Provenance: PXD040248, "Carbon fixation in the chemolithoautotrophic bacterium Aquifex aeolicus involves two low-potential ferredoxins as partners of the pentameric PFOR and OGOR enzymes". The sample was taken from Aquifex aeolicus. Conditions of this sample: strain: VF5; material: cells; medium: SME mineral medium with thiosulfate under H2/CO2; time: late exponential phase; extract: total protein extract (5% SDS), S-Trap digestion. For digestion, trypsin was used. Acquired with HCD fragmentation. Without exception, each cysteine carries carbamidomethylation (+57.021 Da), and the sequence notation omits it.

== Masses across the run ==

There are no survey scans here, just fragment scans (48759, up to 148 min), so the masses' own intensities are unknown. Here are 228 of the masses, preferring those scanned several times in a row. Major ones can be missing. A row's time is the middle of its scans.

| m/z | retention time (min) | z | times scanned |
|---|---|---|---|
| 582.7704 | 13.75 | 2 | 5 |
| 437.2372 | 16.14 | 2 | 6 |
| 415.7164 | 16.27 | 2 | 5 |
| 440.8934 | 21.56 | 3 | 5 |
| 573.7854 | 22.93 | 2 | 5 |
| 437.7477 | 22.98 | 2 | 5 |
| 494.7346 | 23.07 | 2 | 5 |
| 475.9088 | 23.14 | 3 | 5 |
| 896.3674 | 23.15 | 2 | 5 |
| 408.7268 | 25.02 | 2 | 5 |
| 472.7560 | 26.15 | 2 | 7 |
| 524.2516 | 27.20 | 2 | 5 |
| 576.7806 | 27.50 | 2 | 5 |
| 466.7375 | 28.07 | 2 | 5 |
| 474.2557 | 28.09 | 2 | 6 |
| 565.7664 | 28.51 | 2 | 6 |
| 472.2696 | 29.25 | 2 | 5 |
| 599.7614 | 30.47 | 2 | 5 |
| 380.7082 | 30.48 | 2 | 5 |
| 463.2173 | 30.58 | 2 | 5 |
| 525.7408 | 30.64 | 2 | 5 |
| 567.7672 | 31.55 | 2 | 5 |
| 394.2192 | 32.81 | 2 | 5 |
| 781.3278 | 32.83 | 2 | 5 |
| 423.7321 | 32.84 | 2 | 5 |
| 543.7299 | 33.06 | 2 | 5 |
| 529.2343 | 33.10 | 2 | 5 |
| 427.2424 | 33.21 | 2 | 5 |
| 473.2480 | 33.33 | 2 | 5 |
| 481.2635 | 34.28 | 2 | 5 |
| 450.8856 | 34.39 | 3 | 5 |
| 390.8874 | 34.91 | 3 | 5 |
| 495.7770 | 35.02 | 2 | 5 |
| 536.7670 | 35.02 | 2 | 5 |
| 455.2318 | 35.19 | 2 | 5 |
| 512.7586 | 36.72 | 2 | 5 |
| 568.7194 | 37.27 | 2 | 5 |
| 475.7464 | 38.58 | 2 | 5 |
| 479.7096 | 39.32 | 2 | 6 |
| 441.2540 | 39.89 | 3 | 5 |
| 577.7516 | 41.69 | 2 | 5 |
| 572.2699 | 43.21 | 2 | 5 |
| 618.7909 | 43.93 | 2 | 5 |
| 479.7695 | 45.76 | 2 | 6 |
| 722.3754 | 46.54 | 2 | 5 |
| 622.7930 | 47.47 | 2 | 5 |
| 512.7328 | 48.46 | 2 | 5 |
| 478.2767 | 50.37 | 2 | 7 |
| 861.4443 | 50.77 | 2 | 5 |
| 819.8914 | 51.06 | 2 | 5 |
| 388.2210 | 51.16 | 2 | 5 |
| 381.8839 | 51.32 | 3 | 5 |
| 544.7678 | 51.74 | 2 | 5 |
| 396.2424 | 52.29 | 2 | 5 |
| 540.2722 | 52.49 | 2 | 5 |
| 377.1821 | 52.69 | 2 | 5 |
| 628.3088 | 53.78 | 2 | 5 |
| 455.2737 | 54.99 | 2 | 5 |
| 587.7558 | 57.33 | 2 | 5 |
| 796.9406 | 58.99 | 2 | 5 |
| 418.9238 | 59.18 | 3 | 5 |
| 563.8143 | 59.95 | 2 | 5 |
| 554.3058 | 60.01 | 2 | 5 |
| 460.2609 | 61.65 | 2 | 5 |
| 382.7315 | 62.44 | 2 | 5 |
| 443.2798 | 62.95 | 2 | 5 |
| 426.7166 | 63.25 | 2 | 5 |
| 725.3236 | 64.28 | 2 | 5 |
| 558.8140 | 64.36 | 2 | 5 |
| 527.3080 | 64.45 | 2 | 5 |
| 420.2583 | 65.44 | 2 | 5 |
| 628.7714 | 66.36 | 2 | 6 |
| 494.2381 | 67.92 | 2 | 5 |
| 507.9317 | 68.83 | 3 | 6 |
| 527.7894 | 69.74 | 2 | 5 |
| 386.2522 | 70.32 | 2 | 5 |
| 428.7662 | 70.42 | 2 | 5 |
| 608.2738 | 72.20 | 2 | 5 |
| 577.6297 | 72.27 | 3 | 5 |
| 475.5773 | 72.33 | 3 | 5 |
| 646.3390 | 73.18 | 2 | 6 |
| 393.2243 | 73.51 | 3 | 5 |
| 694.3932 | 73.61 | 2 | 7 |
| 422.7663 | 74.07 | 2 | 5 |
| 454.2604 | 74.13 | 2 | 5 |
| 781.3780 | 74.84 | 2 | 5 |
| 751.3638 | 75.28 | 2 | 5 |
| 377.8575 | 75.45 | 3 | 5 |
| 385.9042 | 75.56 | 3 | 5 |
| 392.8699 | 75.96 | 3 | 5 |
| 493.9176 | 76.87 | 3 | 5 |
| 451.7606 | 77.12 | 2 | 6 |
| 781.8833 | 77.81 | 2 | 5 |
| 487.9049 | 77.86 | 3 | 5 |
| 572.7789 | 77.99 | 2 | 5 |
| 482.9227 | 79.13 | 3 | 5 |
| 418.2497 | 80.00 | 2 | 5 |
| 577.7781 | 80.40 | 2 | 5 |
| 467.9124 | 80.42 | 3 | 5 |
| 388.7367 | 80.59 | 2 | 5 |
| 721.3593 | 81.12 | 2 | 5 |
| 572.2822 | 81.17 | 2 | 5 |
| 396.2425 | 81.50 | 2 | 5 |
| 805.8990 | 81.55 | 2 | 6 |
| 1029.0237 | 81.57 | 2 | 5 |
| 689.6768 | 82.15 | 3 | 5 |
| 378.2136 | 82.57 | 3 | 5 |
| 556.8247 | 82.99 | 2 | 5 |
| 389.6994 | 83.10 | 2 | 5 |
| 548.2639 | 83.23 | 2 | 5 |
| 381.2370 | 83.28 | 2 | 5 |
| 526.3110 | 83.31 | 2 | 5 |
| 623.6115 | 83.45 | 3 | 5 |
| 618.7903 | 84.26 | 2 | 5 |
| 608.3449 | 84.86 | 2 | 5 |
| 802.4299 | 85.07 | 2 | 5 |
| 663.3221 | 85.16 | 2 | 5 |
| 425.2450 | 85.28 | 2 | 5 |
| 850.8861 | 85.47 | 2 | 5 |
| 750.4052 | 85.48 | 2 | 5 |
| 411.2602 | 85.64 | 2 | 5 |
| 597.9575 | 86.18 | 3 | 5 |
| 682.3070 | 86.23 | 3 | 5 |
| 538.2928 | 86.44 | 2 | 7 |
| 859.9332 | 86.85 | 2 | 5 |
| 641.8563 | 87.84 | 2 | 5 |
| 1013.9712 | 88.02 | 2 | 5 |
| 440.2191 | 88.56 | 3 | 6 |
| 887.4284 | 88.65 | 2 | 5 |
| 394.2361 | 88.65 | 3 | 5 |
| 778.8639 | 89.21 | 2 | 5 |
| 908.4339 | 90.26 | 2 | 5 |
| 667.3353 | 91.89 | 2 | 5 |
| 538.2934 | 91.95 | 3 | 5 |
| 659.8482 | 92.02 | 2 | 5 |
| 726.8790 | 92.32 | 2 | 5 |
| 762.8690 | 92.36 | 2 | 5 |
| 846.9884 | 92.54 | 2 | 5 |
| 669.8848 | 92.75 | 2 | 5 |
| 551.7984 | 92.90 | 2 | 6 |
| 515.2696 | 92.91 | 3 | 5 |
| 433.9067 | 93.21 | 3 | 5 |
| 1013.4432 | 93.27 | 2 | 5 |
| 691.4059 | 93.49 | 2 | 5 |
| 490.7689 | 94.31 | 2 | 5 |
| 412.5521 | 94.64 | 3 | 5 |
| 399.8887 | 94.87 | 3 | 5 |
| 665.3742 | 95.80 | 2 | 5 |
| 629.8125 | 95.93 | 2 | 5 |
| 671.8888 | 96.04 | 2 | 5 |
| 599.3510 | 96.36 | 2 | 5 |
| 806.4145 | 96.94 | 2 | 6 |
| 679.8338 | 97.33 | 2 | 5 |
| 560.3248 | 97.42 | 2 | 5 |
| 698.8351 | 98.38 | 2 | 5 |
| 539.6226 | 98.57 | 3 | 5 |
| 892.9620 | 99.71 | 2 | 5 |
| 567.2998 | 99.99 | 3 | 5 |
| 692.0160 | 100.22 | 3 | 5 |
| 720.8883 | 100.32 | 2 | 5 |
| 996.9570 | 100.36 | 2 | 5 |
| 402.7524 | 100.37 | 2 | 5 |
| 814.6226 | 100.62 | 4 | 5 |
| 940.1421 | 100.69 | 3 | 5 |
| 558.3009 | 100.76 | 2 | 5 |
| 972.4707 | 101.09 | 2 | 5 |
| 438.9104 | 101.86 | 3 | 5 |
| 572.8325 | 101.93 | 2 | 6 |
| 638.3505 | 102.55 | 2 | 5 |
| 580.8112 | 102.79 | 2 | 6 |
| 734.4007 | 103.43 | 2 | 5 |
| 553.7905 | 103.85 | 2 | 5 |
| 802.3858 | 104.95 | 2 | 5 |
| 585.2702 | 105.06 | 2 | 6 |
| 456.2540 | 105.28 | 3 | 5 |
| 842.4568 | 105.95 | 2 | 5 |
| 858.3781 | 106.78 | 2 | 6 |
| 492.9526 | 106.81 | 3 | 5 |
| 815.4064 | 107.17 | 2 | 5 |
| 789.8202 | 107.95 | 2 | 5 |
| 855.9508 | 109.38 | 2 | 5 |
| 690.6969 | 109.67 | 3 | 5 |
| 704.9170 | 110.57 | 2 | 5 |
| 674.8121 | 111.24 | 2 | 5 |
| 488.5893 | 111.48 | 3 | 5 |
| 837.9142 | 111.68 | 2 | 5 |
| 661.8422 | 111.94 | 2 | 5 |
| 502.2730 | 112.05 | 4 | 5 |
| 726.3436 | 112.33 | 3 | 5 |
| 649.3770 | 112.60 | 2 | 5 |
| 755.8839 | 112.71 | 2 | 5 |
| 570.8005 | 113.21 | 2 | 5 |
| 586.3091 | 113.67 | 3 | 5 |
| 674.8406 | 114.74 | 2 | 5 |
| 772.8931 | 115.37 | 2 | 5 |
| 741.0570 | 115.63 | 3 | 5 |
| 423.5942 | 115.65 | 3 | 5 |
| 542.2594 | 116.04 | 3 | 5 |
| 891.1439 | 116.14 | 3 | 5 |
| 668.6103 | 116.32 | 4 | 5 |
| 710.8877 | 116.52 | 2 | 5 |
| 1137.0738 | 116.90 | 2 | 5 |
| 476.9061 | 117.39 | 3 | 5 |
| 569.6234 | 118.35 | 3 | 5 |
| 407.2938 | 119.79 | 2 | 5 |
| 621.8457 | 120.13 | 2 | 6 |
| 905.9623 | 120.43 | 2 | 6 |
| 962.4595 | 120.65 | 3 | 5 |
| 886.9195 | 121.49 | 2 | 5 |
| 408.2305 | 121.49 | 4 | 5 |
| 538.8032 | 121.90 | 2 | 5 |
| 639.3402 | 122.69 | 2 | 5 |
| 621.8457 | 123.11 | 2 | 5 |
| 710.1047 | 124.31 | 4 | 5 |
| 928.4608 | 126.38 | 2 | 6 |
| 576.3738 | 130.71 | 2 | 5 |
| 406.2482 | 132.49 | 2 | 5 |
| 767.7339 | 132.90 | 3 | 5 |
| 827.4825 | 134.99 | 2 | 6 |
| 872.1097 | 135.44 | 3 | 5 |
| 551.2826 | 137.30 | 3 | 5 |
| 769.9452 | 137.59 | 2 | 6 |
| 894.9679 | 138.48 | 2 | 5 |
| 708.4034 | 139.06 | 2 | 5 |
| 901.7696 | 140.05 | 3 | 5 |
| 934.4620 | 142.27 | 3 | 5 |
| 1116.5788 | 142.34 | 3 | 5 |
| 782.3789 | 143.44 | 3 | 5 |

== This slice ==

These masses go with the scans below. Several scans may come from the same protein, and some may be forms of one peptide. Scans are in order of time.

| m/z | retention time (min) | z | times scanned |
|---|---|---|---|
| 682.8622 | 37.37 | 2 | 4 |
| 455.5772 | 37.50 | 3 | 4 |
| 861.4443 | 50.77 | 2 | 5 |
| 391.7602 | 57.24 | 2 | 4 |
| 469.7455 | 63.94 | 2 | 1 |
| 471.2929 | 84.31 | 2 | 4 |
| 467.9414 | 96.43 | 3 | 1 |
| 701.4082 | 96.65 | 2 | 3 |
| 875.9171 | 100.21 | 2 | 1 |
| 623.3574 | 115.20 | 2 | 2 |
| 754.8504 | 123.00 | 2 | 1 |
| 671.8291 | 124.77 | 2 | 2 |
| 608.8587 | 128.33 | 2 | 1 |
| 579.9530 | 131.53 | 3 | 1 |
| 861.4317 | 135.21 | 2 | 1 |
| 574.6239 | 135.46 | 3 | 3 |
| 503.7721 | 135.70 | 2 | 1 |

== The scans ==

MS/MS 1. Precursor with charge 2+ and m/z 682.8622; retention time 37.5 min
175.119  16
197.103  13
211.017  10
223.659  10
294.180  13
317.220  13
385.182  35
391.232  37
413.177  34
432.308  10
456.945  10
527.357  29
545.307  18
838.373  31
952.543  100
Ion assignments:
317.220 → y(3)+
527.357 → y(5)+
952.543 → y(9)+
545.307 → y(10)++
413.177 → b(4)+
838.373 → b(8)+
385.182 → a(4)+
Peptide call: TSSHPEAQPIGLK
Chance of being right: 0.90

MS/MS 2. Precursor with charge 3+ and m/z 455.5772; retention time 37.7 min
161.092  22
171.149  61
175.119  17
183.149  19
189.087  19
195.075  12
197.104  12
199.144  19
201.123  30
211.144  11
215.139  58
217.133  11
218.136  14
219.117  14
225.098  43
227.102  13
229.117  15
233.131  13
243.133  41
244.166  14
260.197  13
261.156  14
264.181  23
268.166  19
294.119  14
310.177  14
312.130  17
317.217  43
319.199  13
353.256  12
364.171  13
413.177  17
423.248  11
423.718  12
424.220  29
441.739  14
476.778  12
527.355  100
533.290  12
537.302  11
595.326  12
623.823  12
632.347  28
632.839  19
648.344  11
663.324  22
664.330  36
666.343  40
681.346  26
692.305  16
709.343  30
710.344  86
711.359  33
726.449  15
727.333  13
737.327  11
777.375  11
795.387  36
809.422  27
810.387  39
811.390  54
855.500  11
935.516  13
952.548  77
The same neutral mass as scan 1, in a different charge state and at about the same time. Shared peaks include scan 1's b(4)+, y(3)+, y(5)+ and y(9)+.
Ion assignments:
260.197 → y(2)+
317.217 → y(3)+
527.355 → y(5)+
264.181 → y(5)++
726.449 → y(7)+
855.500 → y(8)+
952.548 → y(9)+
476.778 → y(9)++
632.347 → y(12)++
189.087 → b(2)+
413.177 → b(4)+
935.516 → y(9)-NH3+
623.823 → y(12)-NH3++
692.305 → b(7)-H2O+
161.092 → a(2)+
268.166 → internal-PIG
294.119 → internal-SSH-H2O
312.130 → internal-SSH
Peptide call: TSSHPEAQPIGLK
Chance of being right: 0.99

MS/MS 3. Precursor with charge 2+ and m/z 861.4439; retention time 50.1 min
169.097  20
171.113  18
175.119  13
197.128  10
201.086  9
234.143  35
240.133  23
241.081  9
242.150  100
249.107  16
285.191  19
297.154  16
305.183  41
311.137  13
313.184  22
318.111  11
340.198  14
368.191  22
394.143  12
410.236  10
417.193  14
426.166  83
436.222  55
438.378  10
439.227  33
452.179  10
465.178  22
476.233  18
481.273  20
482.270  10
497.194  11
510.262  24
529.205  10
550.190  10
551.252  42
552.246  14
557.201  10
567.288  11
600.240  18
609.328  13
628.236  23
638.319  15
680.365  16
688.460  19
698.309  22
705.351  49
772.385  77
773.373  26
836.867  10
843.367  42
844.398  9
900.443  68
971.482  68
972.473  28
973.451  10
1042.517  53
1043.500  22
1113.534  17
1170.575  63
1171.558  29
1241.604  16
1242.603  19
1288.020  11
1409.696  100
Ion assignments: no ion series assigned
Peptide call: no confident match

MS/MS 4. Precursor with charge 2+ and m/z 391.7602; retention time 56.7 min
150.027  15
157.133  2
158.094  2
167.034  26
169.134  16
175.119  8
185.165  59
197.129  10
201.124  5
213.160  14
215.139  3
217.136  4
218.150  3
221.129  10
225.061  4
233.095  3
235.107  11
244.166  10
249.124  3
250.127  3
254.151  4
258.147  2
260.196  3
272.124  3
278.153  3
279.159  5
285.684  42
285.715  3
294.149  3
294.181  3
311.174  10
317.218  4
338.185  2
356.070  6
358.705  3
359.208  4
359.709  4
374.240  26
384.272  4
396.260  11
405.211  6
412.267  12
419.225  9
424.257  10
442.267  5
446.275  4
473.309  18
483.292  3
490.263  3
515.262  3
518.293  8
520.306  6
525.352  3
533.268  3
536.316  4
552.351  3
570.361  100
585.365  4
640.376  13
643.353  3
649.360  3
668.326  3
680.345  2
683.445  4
Ion assignments:
260.196 → y(2)+
317.218 → y(3)+
374.240 → y(4)+
473.309 → y(5)+
570.361 → y(6)+
285.684 → y(6)++
683.445 → y(7)+
213.160 → b(2)+
185.165 → a(2)+
169.134 → internal-PV-CO
197.129 → internal-PV
254.151 → internal-PVG
311.174 → internal-PVGG
424.257 → internal-PVGGL
Peptide call: VLPVGGLK
Chance of being right: 0.99

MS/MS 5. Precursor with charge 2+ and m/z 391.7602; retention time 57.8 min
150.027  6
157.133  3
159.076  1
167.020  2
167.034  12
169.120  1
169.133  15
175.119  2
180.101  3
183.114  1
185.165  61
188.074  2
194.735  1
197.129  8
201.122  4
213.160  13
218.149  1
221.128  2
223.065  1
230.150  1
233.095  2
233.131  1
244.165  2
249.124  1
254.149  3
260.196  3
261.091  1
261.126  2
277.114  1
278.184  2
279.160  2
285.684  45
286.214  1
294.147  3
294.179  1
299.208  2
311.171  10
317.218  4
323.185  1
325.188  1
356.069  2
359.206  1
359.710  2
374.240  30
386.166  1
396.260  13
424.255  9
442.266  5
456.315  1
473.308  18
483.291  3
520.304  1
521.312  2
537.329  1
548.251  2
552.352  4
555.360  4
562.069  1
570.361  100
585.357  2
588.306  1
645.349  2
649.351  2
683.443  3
Same precursor as scan 4. The peaks in common include scan 4's b(2)+, y(2)+, y(3)+, y(4)+, y(5)+, y(6)+, y(6)++ and y(7)+.
Ion assignments:
260.196 → y(2)+
317.218 → y(3)+
374.240 → y(4)+
473.308 → y(5)+
570.361 → y(6)+
285.684 → y(6)++
683.443 → y(7)+
213.160 → b(2)+
299.208 → y(3)-H2O+
185.165 → a(2)+
169.133 → internal-PV-CO
197.129 → internal-PV
254.149 → internal-PVG
311.171 → internal-PVGG
424.255 → internal-PVGGL
Peptide call: VLPVGGLK
Chance of being right: 0.99

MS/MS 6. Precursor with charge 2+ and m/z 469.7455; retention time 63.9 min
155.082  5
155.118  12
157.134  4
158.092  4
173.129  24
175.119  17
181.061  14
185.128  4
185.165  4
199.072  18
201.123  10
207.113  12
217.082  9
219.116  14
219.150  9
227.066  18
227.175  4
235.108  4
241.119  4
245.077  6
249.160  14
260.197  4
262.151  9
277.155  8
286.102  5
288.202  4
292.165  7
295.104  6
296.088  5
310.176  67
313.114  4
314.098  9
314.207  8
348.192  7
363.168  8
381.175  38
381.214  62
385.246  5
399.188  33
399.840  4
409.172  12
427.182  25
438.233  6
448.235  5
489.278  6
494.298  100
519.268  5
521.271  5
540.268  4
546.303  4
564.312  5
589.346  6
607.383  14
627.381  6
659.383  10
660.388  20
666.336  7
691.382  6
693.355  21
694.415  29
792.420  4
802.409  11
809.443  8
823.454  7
Ion assignments:
310.176 → y(2)+
381.214 → y(3)+
494.298 → y(4)+
607.383 → y(5)+
694.415 → y(6)+
809.443 → y(7)+
245.077 → b(2)+
292.165 → y(2)-H2O+
792.420 → y(7)-NH3+
227.066 → b(2)-H2O+
314.098 → b(3)-H2O+
427.182 → b(4)-H2O+
540.268 → b(5)-H2O+
217.082 → a(2)+
157.134 → internal-LA-CO
173.129 → internal-SI-CO
185.128 → internal-LA
201.123 → internal-SI
207.113 → internal-AY-CO
227.175 → internal-IL
235.108 → internal-AY
314.207 → internal-SIL
348.192 → internal-LAY
385.246 → internal-SILA
Peptide call: EDSILAYK
Chance of being right: 0.99

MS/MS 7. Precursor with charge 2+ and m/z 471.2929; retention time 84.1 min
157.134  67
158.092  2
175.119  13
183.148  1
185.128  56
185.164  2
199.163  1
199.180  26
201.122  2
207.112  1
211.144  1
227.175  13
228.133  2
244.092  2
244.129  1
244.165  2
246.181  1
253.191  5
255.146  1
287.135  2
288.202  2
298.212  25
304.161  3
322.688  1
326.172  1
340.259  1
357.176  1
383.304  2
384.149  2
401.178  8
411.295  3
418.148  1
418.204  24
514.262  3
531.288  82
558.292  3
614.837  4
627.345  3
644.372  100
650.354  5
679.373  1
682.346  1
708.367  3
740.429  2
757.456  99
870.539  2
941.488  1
Ion assignments:
175.119 → y(1)+
304.161 → y(2)+
418.204 → y(3)+
531.288 → y(4)+
644.372 → y(5)+
322.688 → y(5)++
757.456 → y(6)+
870.539 → y(7)+
185.128 → b(2)+
298.212 → b(3)+
411.295 → b(4)+
158.092 → y(1)-NH3+
287.135 → y(2)-NH3+
401.178 → y(3)-NH3+
514.262 → y(4)-NH3+
627.345 → y(5)-NH3+
740.429 → y(6)-NH3+
157.134 → a(2)+
383.304 → a(4)+
199.180 → internal-LL-CO
227.175 → internal-LL
228.133 → internal-IN
244.092 → internal-NE
340.259 → internal-LLL
357.176 → internal-INE
Peptide call: ALLLINER
Chance of being right: 0.99

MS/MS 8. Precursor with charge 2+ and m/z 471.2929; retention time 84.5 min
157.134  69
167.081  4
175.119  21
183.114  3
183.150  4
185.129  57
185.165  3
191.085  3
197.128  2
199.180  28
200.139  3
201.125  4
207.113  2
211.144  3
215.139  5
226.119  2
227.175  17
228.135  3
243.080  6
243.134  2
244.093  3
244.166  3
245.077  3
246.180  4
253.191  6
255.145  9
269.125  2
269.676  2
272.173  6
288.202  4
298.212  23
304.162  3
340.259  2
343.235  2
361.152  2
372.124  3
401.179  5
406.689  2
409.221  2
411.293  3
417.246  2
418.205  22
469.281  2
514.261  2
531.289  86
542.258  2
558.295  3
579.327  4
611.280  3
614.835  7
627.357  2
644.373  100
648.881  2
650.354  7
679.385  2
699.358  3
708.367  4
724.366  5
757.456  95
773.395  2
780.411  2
Same precursor as scan 7 and at about the same time. The peaks in common include that scan's b(3)+, b(4)+, y(1)+, y(2)+, y(3)+, y(4)+, y(5)+ and y(6)+.
Ion assignments:
175.119 → y(1)+
304.162 → y(2)+
418.205 → y(3)+
531.289 → y(4)+
644.373 → y(5)+
757.456 → y(6)+
185.129 → b(2)+
298.212 → b(3)+
411.293 → b(4)+
401.179 → y(3)-NH3+
514.261 → y(4)-NH3+
157.134 → a(2)+
199.180 → internal-LL-CO
200.139 → internal-IN-CO
227.175 → internal-LL
228.135 → internal-IN
244.093 → internal-NE
340.259 → internal-LLL
Peptide call: ALLLINER
Chance of being right: 0.99

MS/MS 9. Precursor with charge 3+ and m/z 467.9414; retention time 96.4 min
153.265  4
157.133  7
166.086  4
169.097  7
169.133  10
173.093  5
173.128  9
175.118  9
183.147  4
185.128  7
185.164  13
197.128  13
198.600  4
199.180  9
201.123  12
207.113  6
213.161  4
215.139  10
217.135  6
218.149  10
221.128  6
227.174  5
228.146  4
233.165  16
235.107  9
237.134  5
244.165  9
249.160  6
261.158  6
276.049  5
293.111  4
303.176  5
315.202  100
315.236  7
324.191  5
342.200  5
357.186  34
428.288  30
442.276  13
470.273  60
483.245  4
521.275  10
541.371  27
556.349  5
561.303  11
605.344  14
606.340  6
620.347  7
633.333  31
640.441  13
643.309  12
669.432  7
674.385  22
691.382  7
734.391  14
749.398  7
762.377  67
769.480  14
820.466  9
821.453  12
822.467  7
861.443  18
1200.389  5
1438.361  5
Ion assignments:
218.149 → y(2)+
315.202 → y(3)+
428.288 → y(4)+
541.371 → y(5)+
640.441 → y(6)+
769.480 → y(7)+
228.146 → b(2)+
357.186 → b(3)+
470.273 → b(4)+
633.333 → b(5)+
762.377 → b(6)+
861.443 → b(7)+
201.123 → y(2)-NH3+
442.276 → a(4)+
169.097 → internal-PA
185.164 → internal-VI-CO
199.180 → internal-IL-CO
213.161 → internal-VI
227.174 → internal-IL
293.111 → internal-YE
324.191 → internal-EVI-H2O
342.200 → internal-EVI
Peptide call: RAEIYEVILPAK
Chance of being right: 0.99

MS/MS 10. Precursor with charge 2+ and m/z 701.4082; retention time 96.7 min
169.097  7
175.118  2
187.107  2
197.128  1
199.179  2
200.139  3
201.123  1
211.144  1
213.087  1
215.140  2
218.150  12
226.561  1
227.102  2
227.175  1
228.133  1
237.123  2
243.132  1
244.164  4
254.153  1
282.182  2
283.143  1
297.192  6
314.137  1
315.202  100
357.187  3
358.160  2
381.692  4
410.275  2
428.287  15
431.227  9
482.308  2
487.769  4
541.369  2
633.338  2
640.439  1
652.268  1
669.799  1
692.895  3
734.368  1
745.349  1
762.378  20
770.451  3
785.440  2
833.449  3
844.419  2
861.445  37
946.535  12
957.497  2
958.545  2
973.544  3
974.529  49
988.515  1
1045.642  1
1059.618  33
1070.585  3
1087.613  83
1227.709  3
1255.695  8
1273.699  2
Same neutral mass as scan 9, in a different charge state and at about the same time. The peaks in common include scan 9's b(5)+, b(6)+, b(7)+, y(2)+, y(3)+, y(4)+, y(5)+ and y(6)+.
Ion assignments:
218.150 → y(2)+
315.202 → y(3)+
428.287 → y(4)+
541.369 → y(5)+
640.439 → y(6)+
357.187 → b(3)+
633.338 → b(5)+
762.378 → b(6)+
381.692 → b(6)++
861.445 → b(7)+
431.227 → b(7)++
974.529 → b(8)+
487.769 → b(8)++
1087.613 → b(9)+
1255.695 → b(11)+
200.139 → y(2)-H2O+
201.123 → y(2)-NH3+
297.192 → y(3)-H2O+
410.275 → y(4)-H2O+
745.349 → b(6)-NH3+
844.419 → b(7)-NH3+
957.497 → b(8)-NH3+
1070.585 → b(9)-NH3+
833.449 → a(7)+
946.535 → a(8)+
1059.618 → a(9)+
1227.709 → a(11)+
692.895 → precursor-NH3++
169.097 → internal-PA
199.179 → internal-IL-CO
211.144 → internal-LP
215.140 → internal-EI-CO
227.175 → internal-IL
243.132 → internal-EI
282.182 → internal-LPA
Peptide call: RAEIYEVILPAK
Chance of being right: 0.99

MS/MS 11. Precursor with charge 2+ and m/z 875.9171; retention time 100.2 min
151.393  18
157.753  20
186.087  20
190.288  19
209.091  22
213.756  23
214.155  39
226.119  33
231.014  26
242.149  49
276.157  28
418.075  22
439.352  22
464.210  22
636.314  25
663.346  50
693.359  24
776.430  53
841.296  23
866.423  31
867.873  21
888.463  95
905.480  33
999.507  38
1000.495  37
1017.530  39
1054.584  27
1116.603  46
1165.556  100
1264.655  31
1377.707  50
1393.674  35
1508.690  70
Ion assignments:
663.346 → y(5)+
776.430 → y(6)+
905.480 → y(7)+
1165.556 → y(9)+
1393.674 → y(11)+
1508.690 → y(12)+
226.119 → b(2)-NH3+
Peptide call: NKDEVMEELPEYVR
Chance of being right: 0.90

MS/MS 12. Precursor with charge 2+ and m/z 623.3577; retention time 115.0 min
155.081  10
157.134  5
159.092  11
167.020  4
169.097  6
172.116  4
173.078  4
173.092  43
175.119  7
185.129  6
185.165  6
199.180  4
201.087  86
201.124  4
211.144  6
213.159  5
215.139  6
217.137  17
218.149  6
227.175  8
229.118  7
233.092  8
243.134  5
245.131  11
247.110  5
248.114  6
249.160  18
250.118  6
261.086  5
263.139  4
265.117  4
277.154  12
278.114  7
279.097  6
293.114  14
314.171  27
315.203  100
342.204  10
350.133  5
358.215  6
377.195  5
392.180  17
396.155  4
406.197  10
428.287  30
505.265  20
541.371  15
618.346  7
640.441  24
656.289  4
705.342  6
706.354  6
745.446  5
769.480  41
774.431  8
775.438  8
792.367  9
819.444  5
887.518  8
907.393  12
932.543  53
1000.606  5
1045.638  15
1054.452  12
Compared with scan 10, the neutral mass is about 156.10 Da lighter. Shared peaks include that scan's y(2)+, y(3)+, y(4)+, y(5)+ and y(6)+. Shifted by that mass: scan 10's b(3)+ to 201.087 (b(2)+ here), b(7)+ to 705.342 (b(6)+ here).
Ion assignments:
218.149 → y(2)+
315.203 → y(3)+
428.287 → y(4)+
541.371 → y(5)+
640.441 → y(6)+
769.480 → y(7)+
932.543 → y(8)+
1045.638 → y(9)+
201.087 → b(2)+
314.171 → b(3)+
705.342 → b(6)+
201.124 → y(2)-NH3+
173.092 → a(2)+
169.097 → internal-PA
185.165 → internal-VI-CO
199.180 → internal-IL-CO
211.144 → internal-LP
213.159 → internal-VI
215.139 → internal-EI-CO
227.175 → internal-IL
229.118 → internal-EV
243.134 → internal-EI
249.160 → internal-IY-CO
265.117 → internal-YE-CO
277.154 → internal-IY
293.114 → internal-YE
342.204 → internal-EVI
392.180 → internal-YEV
406.197 → internal-EIY
505.265 → internal-IYEV
Peptide call: AEIYEVILPAK
Chance of being right: 0.99

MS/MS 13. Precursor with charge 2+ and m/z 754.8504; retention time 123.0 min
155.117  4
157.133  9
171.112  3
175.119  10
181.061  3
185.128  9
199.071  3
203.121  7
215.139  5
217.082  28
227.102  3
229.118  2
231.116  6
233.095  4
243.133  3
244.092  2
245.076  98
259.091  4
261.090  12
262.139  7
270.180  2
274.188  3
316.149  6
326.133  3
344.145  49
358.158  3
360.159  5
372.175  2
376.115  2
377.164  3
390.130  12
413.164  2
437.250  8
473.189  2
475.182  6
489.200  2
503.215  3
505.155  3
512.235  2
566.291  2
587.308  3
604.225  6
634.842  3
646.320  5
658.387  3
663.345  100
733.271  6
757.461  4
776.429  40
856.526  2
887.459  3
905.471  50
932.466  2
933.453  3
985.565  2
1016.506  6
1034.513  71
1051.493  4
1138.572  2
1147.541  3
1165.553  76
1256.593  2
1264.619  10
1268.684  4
Relative to scan 11, the neutral mass is about 242.13 Da lighter. Recurring here: that scan's y(5)+, y(6)+, y(7)+ and y(9)+.
Ion assignments:
175.119 → y(1)+
274.188 → y(2)+
437.250 → y(3)+
566.291 → y(4)+
663.345 → y(5)+
776.429 → y(6)+
905.471 → y(7)+
1034.513 → y(8)+
1165.553 → y(9)+
1264.619 → y(10)+
245.076 → b(2)+
344.145 → b(3)+
475.182 → b(4)+
604.225 → b(5)+
733.271 → b(6)+
646.320 → y(5)-NH3+
887.459 → y(7)-H2O+
1016.506 → y(8)-H2O+
1147.541 → y(9)-H2O+
326.133 → b(3)-H2O+
217.082 → a(2)+
316.149 → a(3)+
203.121 → internal-VM-CO
215.139 → internal-EL-CO
227.102 → internal-PE
229.118 → internal-EV
231.116 → internal-VM
233.095 → internal-ME-CO
243.133 → internal-EL
259.091 → internal-EE
261.090 → internal-ME
360.159 → internal-EVM
372.175 → internal-EEL
390.130 → internal-MEE
489.200 → internal-EVME
503.215 → internal-MEEL
Peptide call: DEVMEELPEYVR
Chance of being right: 0.99

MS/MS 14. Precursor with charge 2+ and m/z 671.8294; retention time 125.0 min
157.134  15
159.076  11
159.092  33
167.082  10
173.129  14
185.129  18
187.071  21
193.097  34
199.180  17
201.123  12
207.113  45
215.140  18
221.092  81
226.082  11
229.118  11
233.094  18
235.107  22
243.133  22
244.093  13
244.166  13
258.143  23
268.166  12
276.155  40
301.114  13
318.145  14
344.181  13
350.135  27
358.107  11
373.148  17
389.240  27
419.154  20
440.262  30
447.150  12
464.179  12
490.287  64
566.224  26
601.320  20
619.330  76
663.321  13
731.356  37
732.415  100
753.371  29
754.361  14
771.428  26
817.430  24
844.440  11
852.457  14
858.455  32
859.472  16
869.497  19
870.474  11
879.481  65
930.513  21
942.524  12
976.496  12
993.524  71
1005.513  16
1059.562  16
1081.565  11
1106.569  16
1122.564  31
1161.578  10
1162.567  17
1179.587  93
Ion assignments:
276.155 → y(2)+
389.240 → y(3)+
490.287 → y(4)+
619.330 → y(5)+
732.415 → y(6)+
879.481 → y(7)+
993.524 → y(8)+
1122.564 → y(9)+
1179.587 → y(10)+
221.092 → b(2)+
350.135 → b(3)+
464.179 → b(4)+
258.143 → y(2)-H2O+
601.320 → y(5)-H2O+
976.496 → y(8)-NH3+
1161.578 → y(10)-H2O+
1162.567 → y(10)-NH3+
447.150 → b(4)-NH3+
193.097 → a(2)+
663.321 → precursor-NH3++
159.076 → internal-GE-CO
187.071 → internal-GE
215.140 → internal-TL
226.082 → internal-EN-H2O
243.133 → internal-LE
244.093 → internal-EN
301.114 → internal-GEN
344.181 → internal-LET
Peptide call: YGENFLETLEK
Chance of being right: 0.99

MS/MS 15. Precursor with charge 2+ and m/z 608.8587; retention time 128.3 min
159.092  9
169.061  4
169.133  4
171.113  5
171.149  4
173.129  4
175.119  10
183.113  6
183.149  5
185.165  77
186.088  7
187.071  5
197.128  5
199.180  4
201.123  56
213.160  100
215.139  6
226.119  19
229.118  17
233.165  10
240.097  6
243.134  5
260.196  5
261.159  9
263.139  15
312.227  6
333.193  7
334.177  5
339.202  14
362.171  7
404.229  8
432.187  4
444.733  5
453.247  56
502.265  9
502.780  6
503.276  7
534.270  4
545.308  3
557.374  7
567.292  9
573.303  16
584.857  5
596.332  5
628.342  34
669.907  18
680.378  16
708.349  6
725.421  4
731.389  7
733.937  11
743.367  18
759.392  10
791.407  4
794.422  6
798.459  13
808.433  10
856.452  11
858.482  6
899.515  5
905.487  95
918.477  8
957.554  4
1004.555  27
Ion assignments:
333.193 → y(2)+
404.229 → y(3)+
567.292 → y(4)+
680.378 → y(5)+
808.433 → y(6)+
905.487 → y(7)+
453.247 → y(7)++
1004.555 → y(8)+
502.780 → y(8)++
213.160 → b(2)+
312.227 → b(3)+
791.407 → y(6)-NH3+
444.733 → y(7)-NH3++
185.165 → a(2)+
169.133 → internal-VP-CO
197.128 → internal-VP
226.119 → internal-PQ
339.202 → internal-PQL
502.265 → internal-PQLY
534.270 → internal-LYAW
573.303 → internal-PQLYA
159.092 → Imm-W
Peptide call: LVVPQLYAWK
Chance of being right: 0.99

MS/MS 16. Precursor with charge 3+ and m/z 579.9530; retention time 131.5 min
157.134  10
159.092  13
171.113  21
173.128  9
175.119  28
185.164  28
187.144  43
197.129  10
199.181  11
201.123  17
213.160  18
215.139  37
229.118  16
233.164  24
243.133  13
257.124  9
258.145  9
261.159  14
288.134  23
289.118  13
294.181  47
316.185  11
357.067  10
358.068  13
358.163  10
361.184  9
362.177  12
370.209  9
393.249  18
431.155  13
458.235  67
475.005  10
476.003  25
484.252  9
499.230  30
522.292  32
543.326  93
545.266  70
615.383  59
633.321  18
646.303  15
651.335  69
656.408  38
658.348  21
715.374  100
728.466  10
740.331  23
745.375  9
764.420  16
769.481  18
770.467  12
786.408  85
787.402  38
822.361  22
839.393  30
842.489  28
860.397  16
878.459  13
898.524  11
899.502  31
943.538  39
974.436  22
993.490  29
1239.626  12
Ion assignments:
294.181 → y(2)+
393.249 → y(3)+
197.129 → y(3)++
522.292 → y(4)+
651.335 → y(5)+
764.420 → y(6)+
878.459 → y(7)+
993.490 → y(8)+
1239.626 → y(10)+
362.177 → b(3)+
499.230 → b(4)+
646.303 → b(5)+
745.375 → b(6)+
860.397 → b(7)+
974.436 → b(8)+
633.321 → y(5)-H2O+
787.402 → y(13)-NH3++
358.163 → internal-EEV
Peptide call: M[Oxidation]TLHFVDNLEEVFK
Chance of being right: 0.99
Likely interfering peptide: LGNYYEVLAGLSPGER (3+), giving b(2)+ 171.113, y(1)+ 175.119, y(3)+ 361.184, y(4)+ 458.235, y(5)+ 545.266, y(6)+ 658.348, y(7)+ 715.374, b(6)+ 740.331, y(8)+ 786.408, b(7)+ 839.393

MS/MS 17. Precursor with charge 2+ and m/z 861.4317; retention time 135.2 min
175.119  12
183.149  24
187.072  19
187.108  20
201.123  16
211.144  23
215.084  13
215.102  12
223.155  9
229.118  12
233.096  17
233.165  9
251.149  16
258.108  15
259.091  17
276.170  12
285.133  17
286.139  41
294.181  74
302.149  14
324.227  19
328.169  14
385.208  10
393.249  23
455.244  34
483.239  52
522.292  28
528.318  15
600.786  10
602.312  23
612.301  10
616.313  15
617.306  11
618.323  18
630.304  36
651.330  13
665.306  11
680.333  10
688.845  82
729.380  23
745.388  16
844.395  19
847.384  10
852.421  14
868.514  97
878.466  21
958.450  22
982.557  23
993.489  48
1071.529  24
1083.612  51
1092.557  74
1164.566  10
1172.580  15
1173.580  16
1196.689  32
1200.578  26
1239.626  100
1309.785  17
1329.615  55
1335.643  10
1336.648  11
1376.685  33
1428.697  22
Compared with scan 16, the neutral mass is about 15.99 Da lighter. The peaks in common include scan 16's y(2)+, y(3)+, y(4)+, y(5)+, y(7)+, y(8)+ and y(10)+. Moved by the same mass: scan 16's b(4)+ to 483.239, b(5)+ to 630.304, b(6)+ to 729.380, b(7)+ to 844.395, b(8)+ to 958.450.
Ion assignments:
294.181 → y(2)+
393.249 → y(3)+
522.292 → y(4)+
651.330 → y(5)+
878.466 → y(7)+
993.489 → y(8)+
1092.557 → y(9)+
1239.626 → y(10)+
1376.685 → y(11)+
688.845 → y(11)++
745.388 → y(12)++
233.096 → b(2)+
483.239 → b(4)+
630.304 → b(5)+
729.380 → b(6)+
844.395 → b(7)+
958.450 → b(8)+
1071.529 → b(9)+
1200.578 → b(10)+
600.786 → b(10)++
1329.615 → b(11)+
665.306 → b(11)++
1428.697 → b(12)+
276.170 → y(2)-H2O+
680.333 → y(11)-NH3++
215.084 → b(2)-H2O+
328.169 → b(3)-H2O+
612.301 → b(5)-H2O+
455.244 → a(4)+
602.312 → a(5)+
1172.580 → a(10)+
852.421 → precursor-H2O++
187.108 → internal-VD-CO
201.123 → internal-EV-CO
215.102 → internal-VD
223.155 → internal-LH-CO
229.118 → internal-EV
251.149 → internal-LH
259.091 → internal-EE
285.133 → internal-HF
1173.580 → a(10)+ M+1
Peptide call: MTLHFVDNLEEVFK
Chance of being right: 0.99

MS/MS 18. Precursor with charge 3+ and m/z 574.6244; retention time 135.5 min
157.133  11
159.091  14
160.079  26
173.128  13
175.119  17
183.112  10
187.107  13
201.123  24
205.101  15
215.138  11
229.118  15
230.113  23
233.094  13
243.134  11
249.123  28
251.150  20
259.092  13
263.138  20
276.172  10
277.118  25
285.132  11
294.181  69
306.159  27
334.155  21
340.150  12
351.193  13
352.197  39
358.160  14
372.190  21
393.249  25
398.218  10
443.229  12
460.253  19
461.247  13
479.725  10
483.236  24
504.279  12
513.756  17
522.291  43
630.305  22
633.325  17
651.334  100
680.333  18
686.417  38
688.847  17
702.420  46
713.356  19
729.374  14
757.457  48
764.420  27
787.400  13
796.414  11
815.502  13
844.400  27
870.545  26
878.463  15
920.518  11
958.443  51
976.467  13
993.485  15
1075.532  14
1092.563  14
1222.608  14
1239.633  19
The same neutral mass as scan 17, at another charge and at about the same time. Shared peaks include that scan's y(3)+, y(4)+, y(5)+, y(7)+, y(8)+, y(9)+, y(10)+ and y(11)++.
Ion assignments:
294.181 → y(2)+
393.249 → y(3)+
522.291 → y(4)+
651.334 → y(5)+
764.420 → y(6)+
878.463 → y(7)+
993.485 → y(8)+
1092.563 → y(9)+
1239.633 → y(10)+
688.847 → y(11)++
233.094 → b(2)+
483.236 → b(4)+
630.305 → b(5)+
729.374 → b(6)+
844.400 → b(7)+
958.443 → b(8)+
479.725 → b(8)++
276.172 → y(2)-H2O+
504.279 → y(4)-H2O+
633.325 → y(5)-H2O+
976.467 → y(8)-NH3+
1075.532 → y(9)-NH3+
1222.608 → y(10)-NH3+
680.333 → y(11)-NH3++
787.400 → y(13)-NH3++
205.101 → a(2)+
201.123 → internal-EV-CO
215.138 → internal-TL
229.118 → internal-EV
243.134 → internal-LE
251.150 → internal-LH
259.092 → internal-EE
285.132 → internal-HF
340.150 → internal-EEV-H2O
352.197 → internal-TLH
358.160 → internal-EEV
398.218 → internal-LHF
Peptide call: MTLHFVDNLEEVFK
Chance of being right: 0.99
Likely interfering peptide: EFLALLDAVR (2+), giving y(1)+ 175.119, b(2)+ 277.118, y(4)+ 460.253, y(6)+ 686.417, y(7)+ 757.457, y(8)+ 870.545

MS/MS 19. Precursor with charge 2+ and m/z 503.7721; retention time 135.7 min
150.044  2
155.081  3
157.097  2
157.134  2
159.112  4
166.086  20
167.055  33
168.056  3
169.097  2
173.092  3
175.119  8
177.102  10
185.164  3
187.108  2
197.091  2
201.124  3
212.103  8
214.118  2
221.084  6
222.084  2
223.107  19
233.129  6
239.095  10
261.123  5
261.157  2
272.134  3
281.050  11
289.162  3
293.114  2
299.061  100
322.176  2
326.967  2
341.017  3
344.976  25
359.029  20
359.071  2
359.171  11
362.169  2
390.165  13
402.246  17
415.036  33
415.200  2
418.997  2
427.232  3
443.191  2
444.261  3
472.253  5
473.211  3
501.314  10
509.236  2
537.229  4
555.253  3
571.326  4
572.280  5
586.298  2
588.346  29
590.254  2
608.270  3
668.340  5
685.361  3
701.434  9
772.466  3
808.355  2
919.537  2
Ion assignments:
166.086 → y(1)+
223.107 → y(2)+
322.176 → y(3)+
214.118 → b(2)+
572.280 → b(5)+
685.361 → b(6)+
197.091 → b(2)-NH3+
555.253 → b(5)-NH3+
668.340 → b(6)-NH3+
Peptide call: VNPNFIVGF
Chance of being right: 0.80

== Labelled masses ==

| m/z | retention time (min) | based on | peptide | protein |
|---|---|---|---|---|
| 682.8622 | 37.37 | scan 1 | TSSHPEAQPIGLK | thiE2 |
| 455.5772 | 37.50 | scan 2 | TSSHPEAQPIGLK | thiE2 |
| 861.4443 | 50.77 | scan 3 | unlabelled | - |
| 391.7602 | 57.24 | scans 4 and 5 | VLPVGGLK | lon |
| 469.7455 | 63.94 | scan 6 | EDSILAYK | Oxidoreductase molybdopterin-binding domain-containing protein (O67107) |
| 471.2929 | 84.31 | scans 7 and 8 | ALLLINER | thiE2 |
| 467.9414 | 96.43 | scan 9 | RAEIYEVILPAK | lon |
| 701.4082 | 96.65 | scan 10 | RAEIYEVILPAK | lon |
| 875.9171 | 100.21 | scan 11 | NKDEVMEELPEYVR | lon |
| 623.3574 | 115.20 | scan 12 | AEIYEVILPAK | lon |
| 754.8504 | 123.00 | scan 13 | DEVMEELPEYVR | lon |
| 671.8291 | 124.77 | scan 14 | YGENFLETLEK | thiE2 |
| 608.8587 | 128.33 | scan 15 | LVVPQLYAWK | Oxidoreductase molybdopterin-binding domain-containing protein (O67107) |
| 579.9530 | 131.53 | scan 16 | M[Oxidation]TLHFVDNLEEVFK | lon |
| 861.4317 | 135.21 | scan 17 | MTLHFVDNLEEVFK | lon |
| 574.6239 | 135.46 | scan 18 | MTLHFVDNLEEVFK | lon |
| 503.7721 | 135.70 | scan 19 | VNPNFIVGF (uncertain) | thiE2, if the peptide is right |

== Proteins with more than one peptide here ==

- Scans 1, 2, 7, 8 and 14: 3 peptides of Putative thiamine-phosphate synthase 2 (thiE2, O67378). These scans cover residues 15-25, 62-69 and 131-143 of its 186 residues. Scan 19 may belong here too.
- Scans 4, 5, 9, 10, 11, 12, 13, 16, 17 and 18: 6 peptides of Lon protease (lon, O66605). These scans cover residues 726-733, 741-766 and 769-782 of its 795 residues.
- Scans 6 and 15: 2 peptides of Oxidoreductase molybdopterin-binding domain-containing protein (aq_979, O67107). These scans cover residues 129-136 and 152-161 of its 200 residues.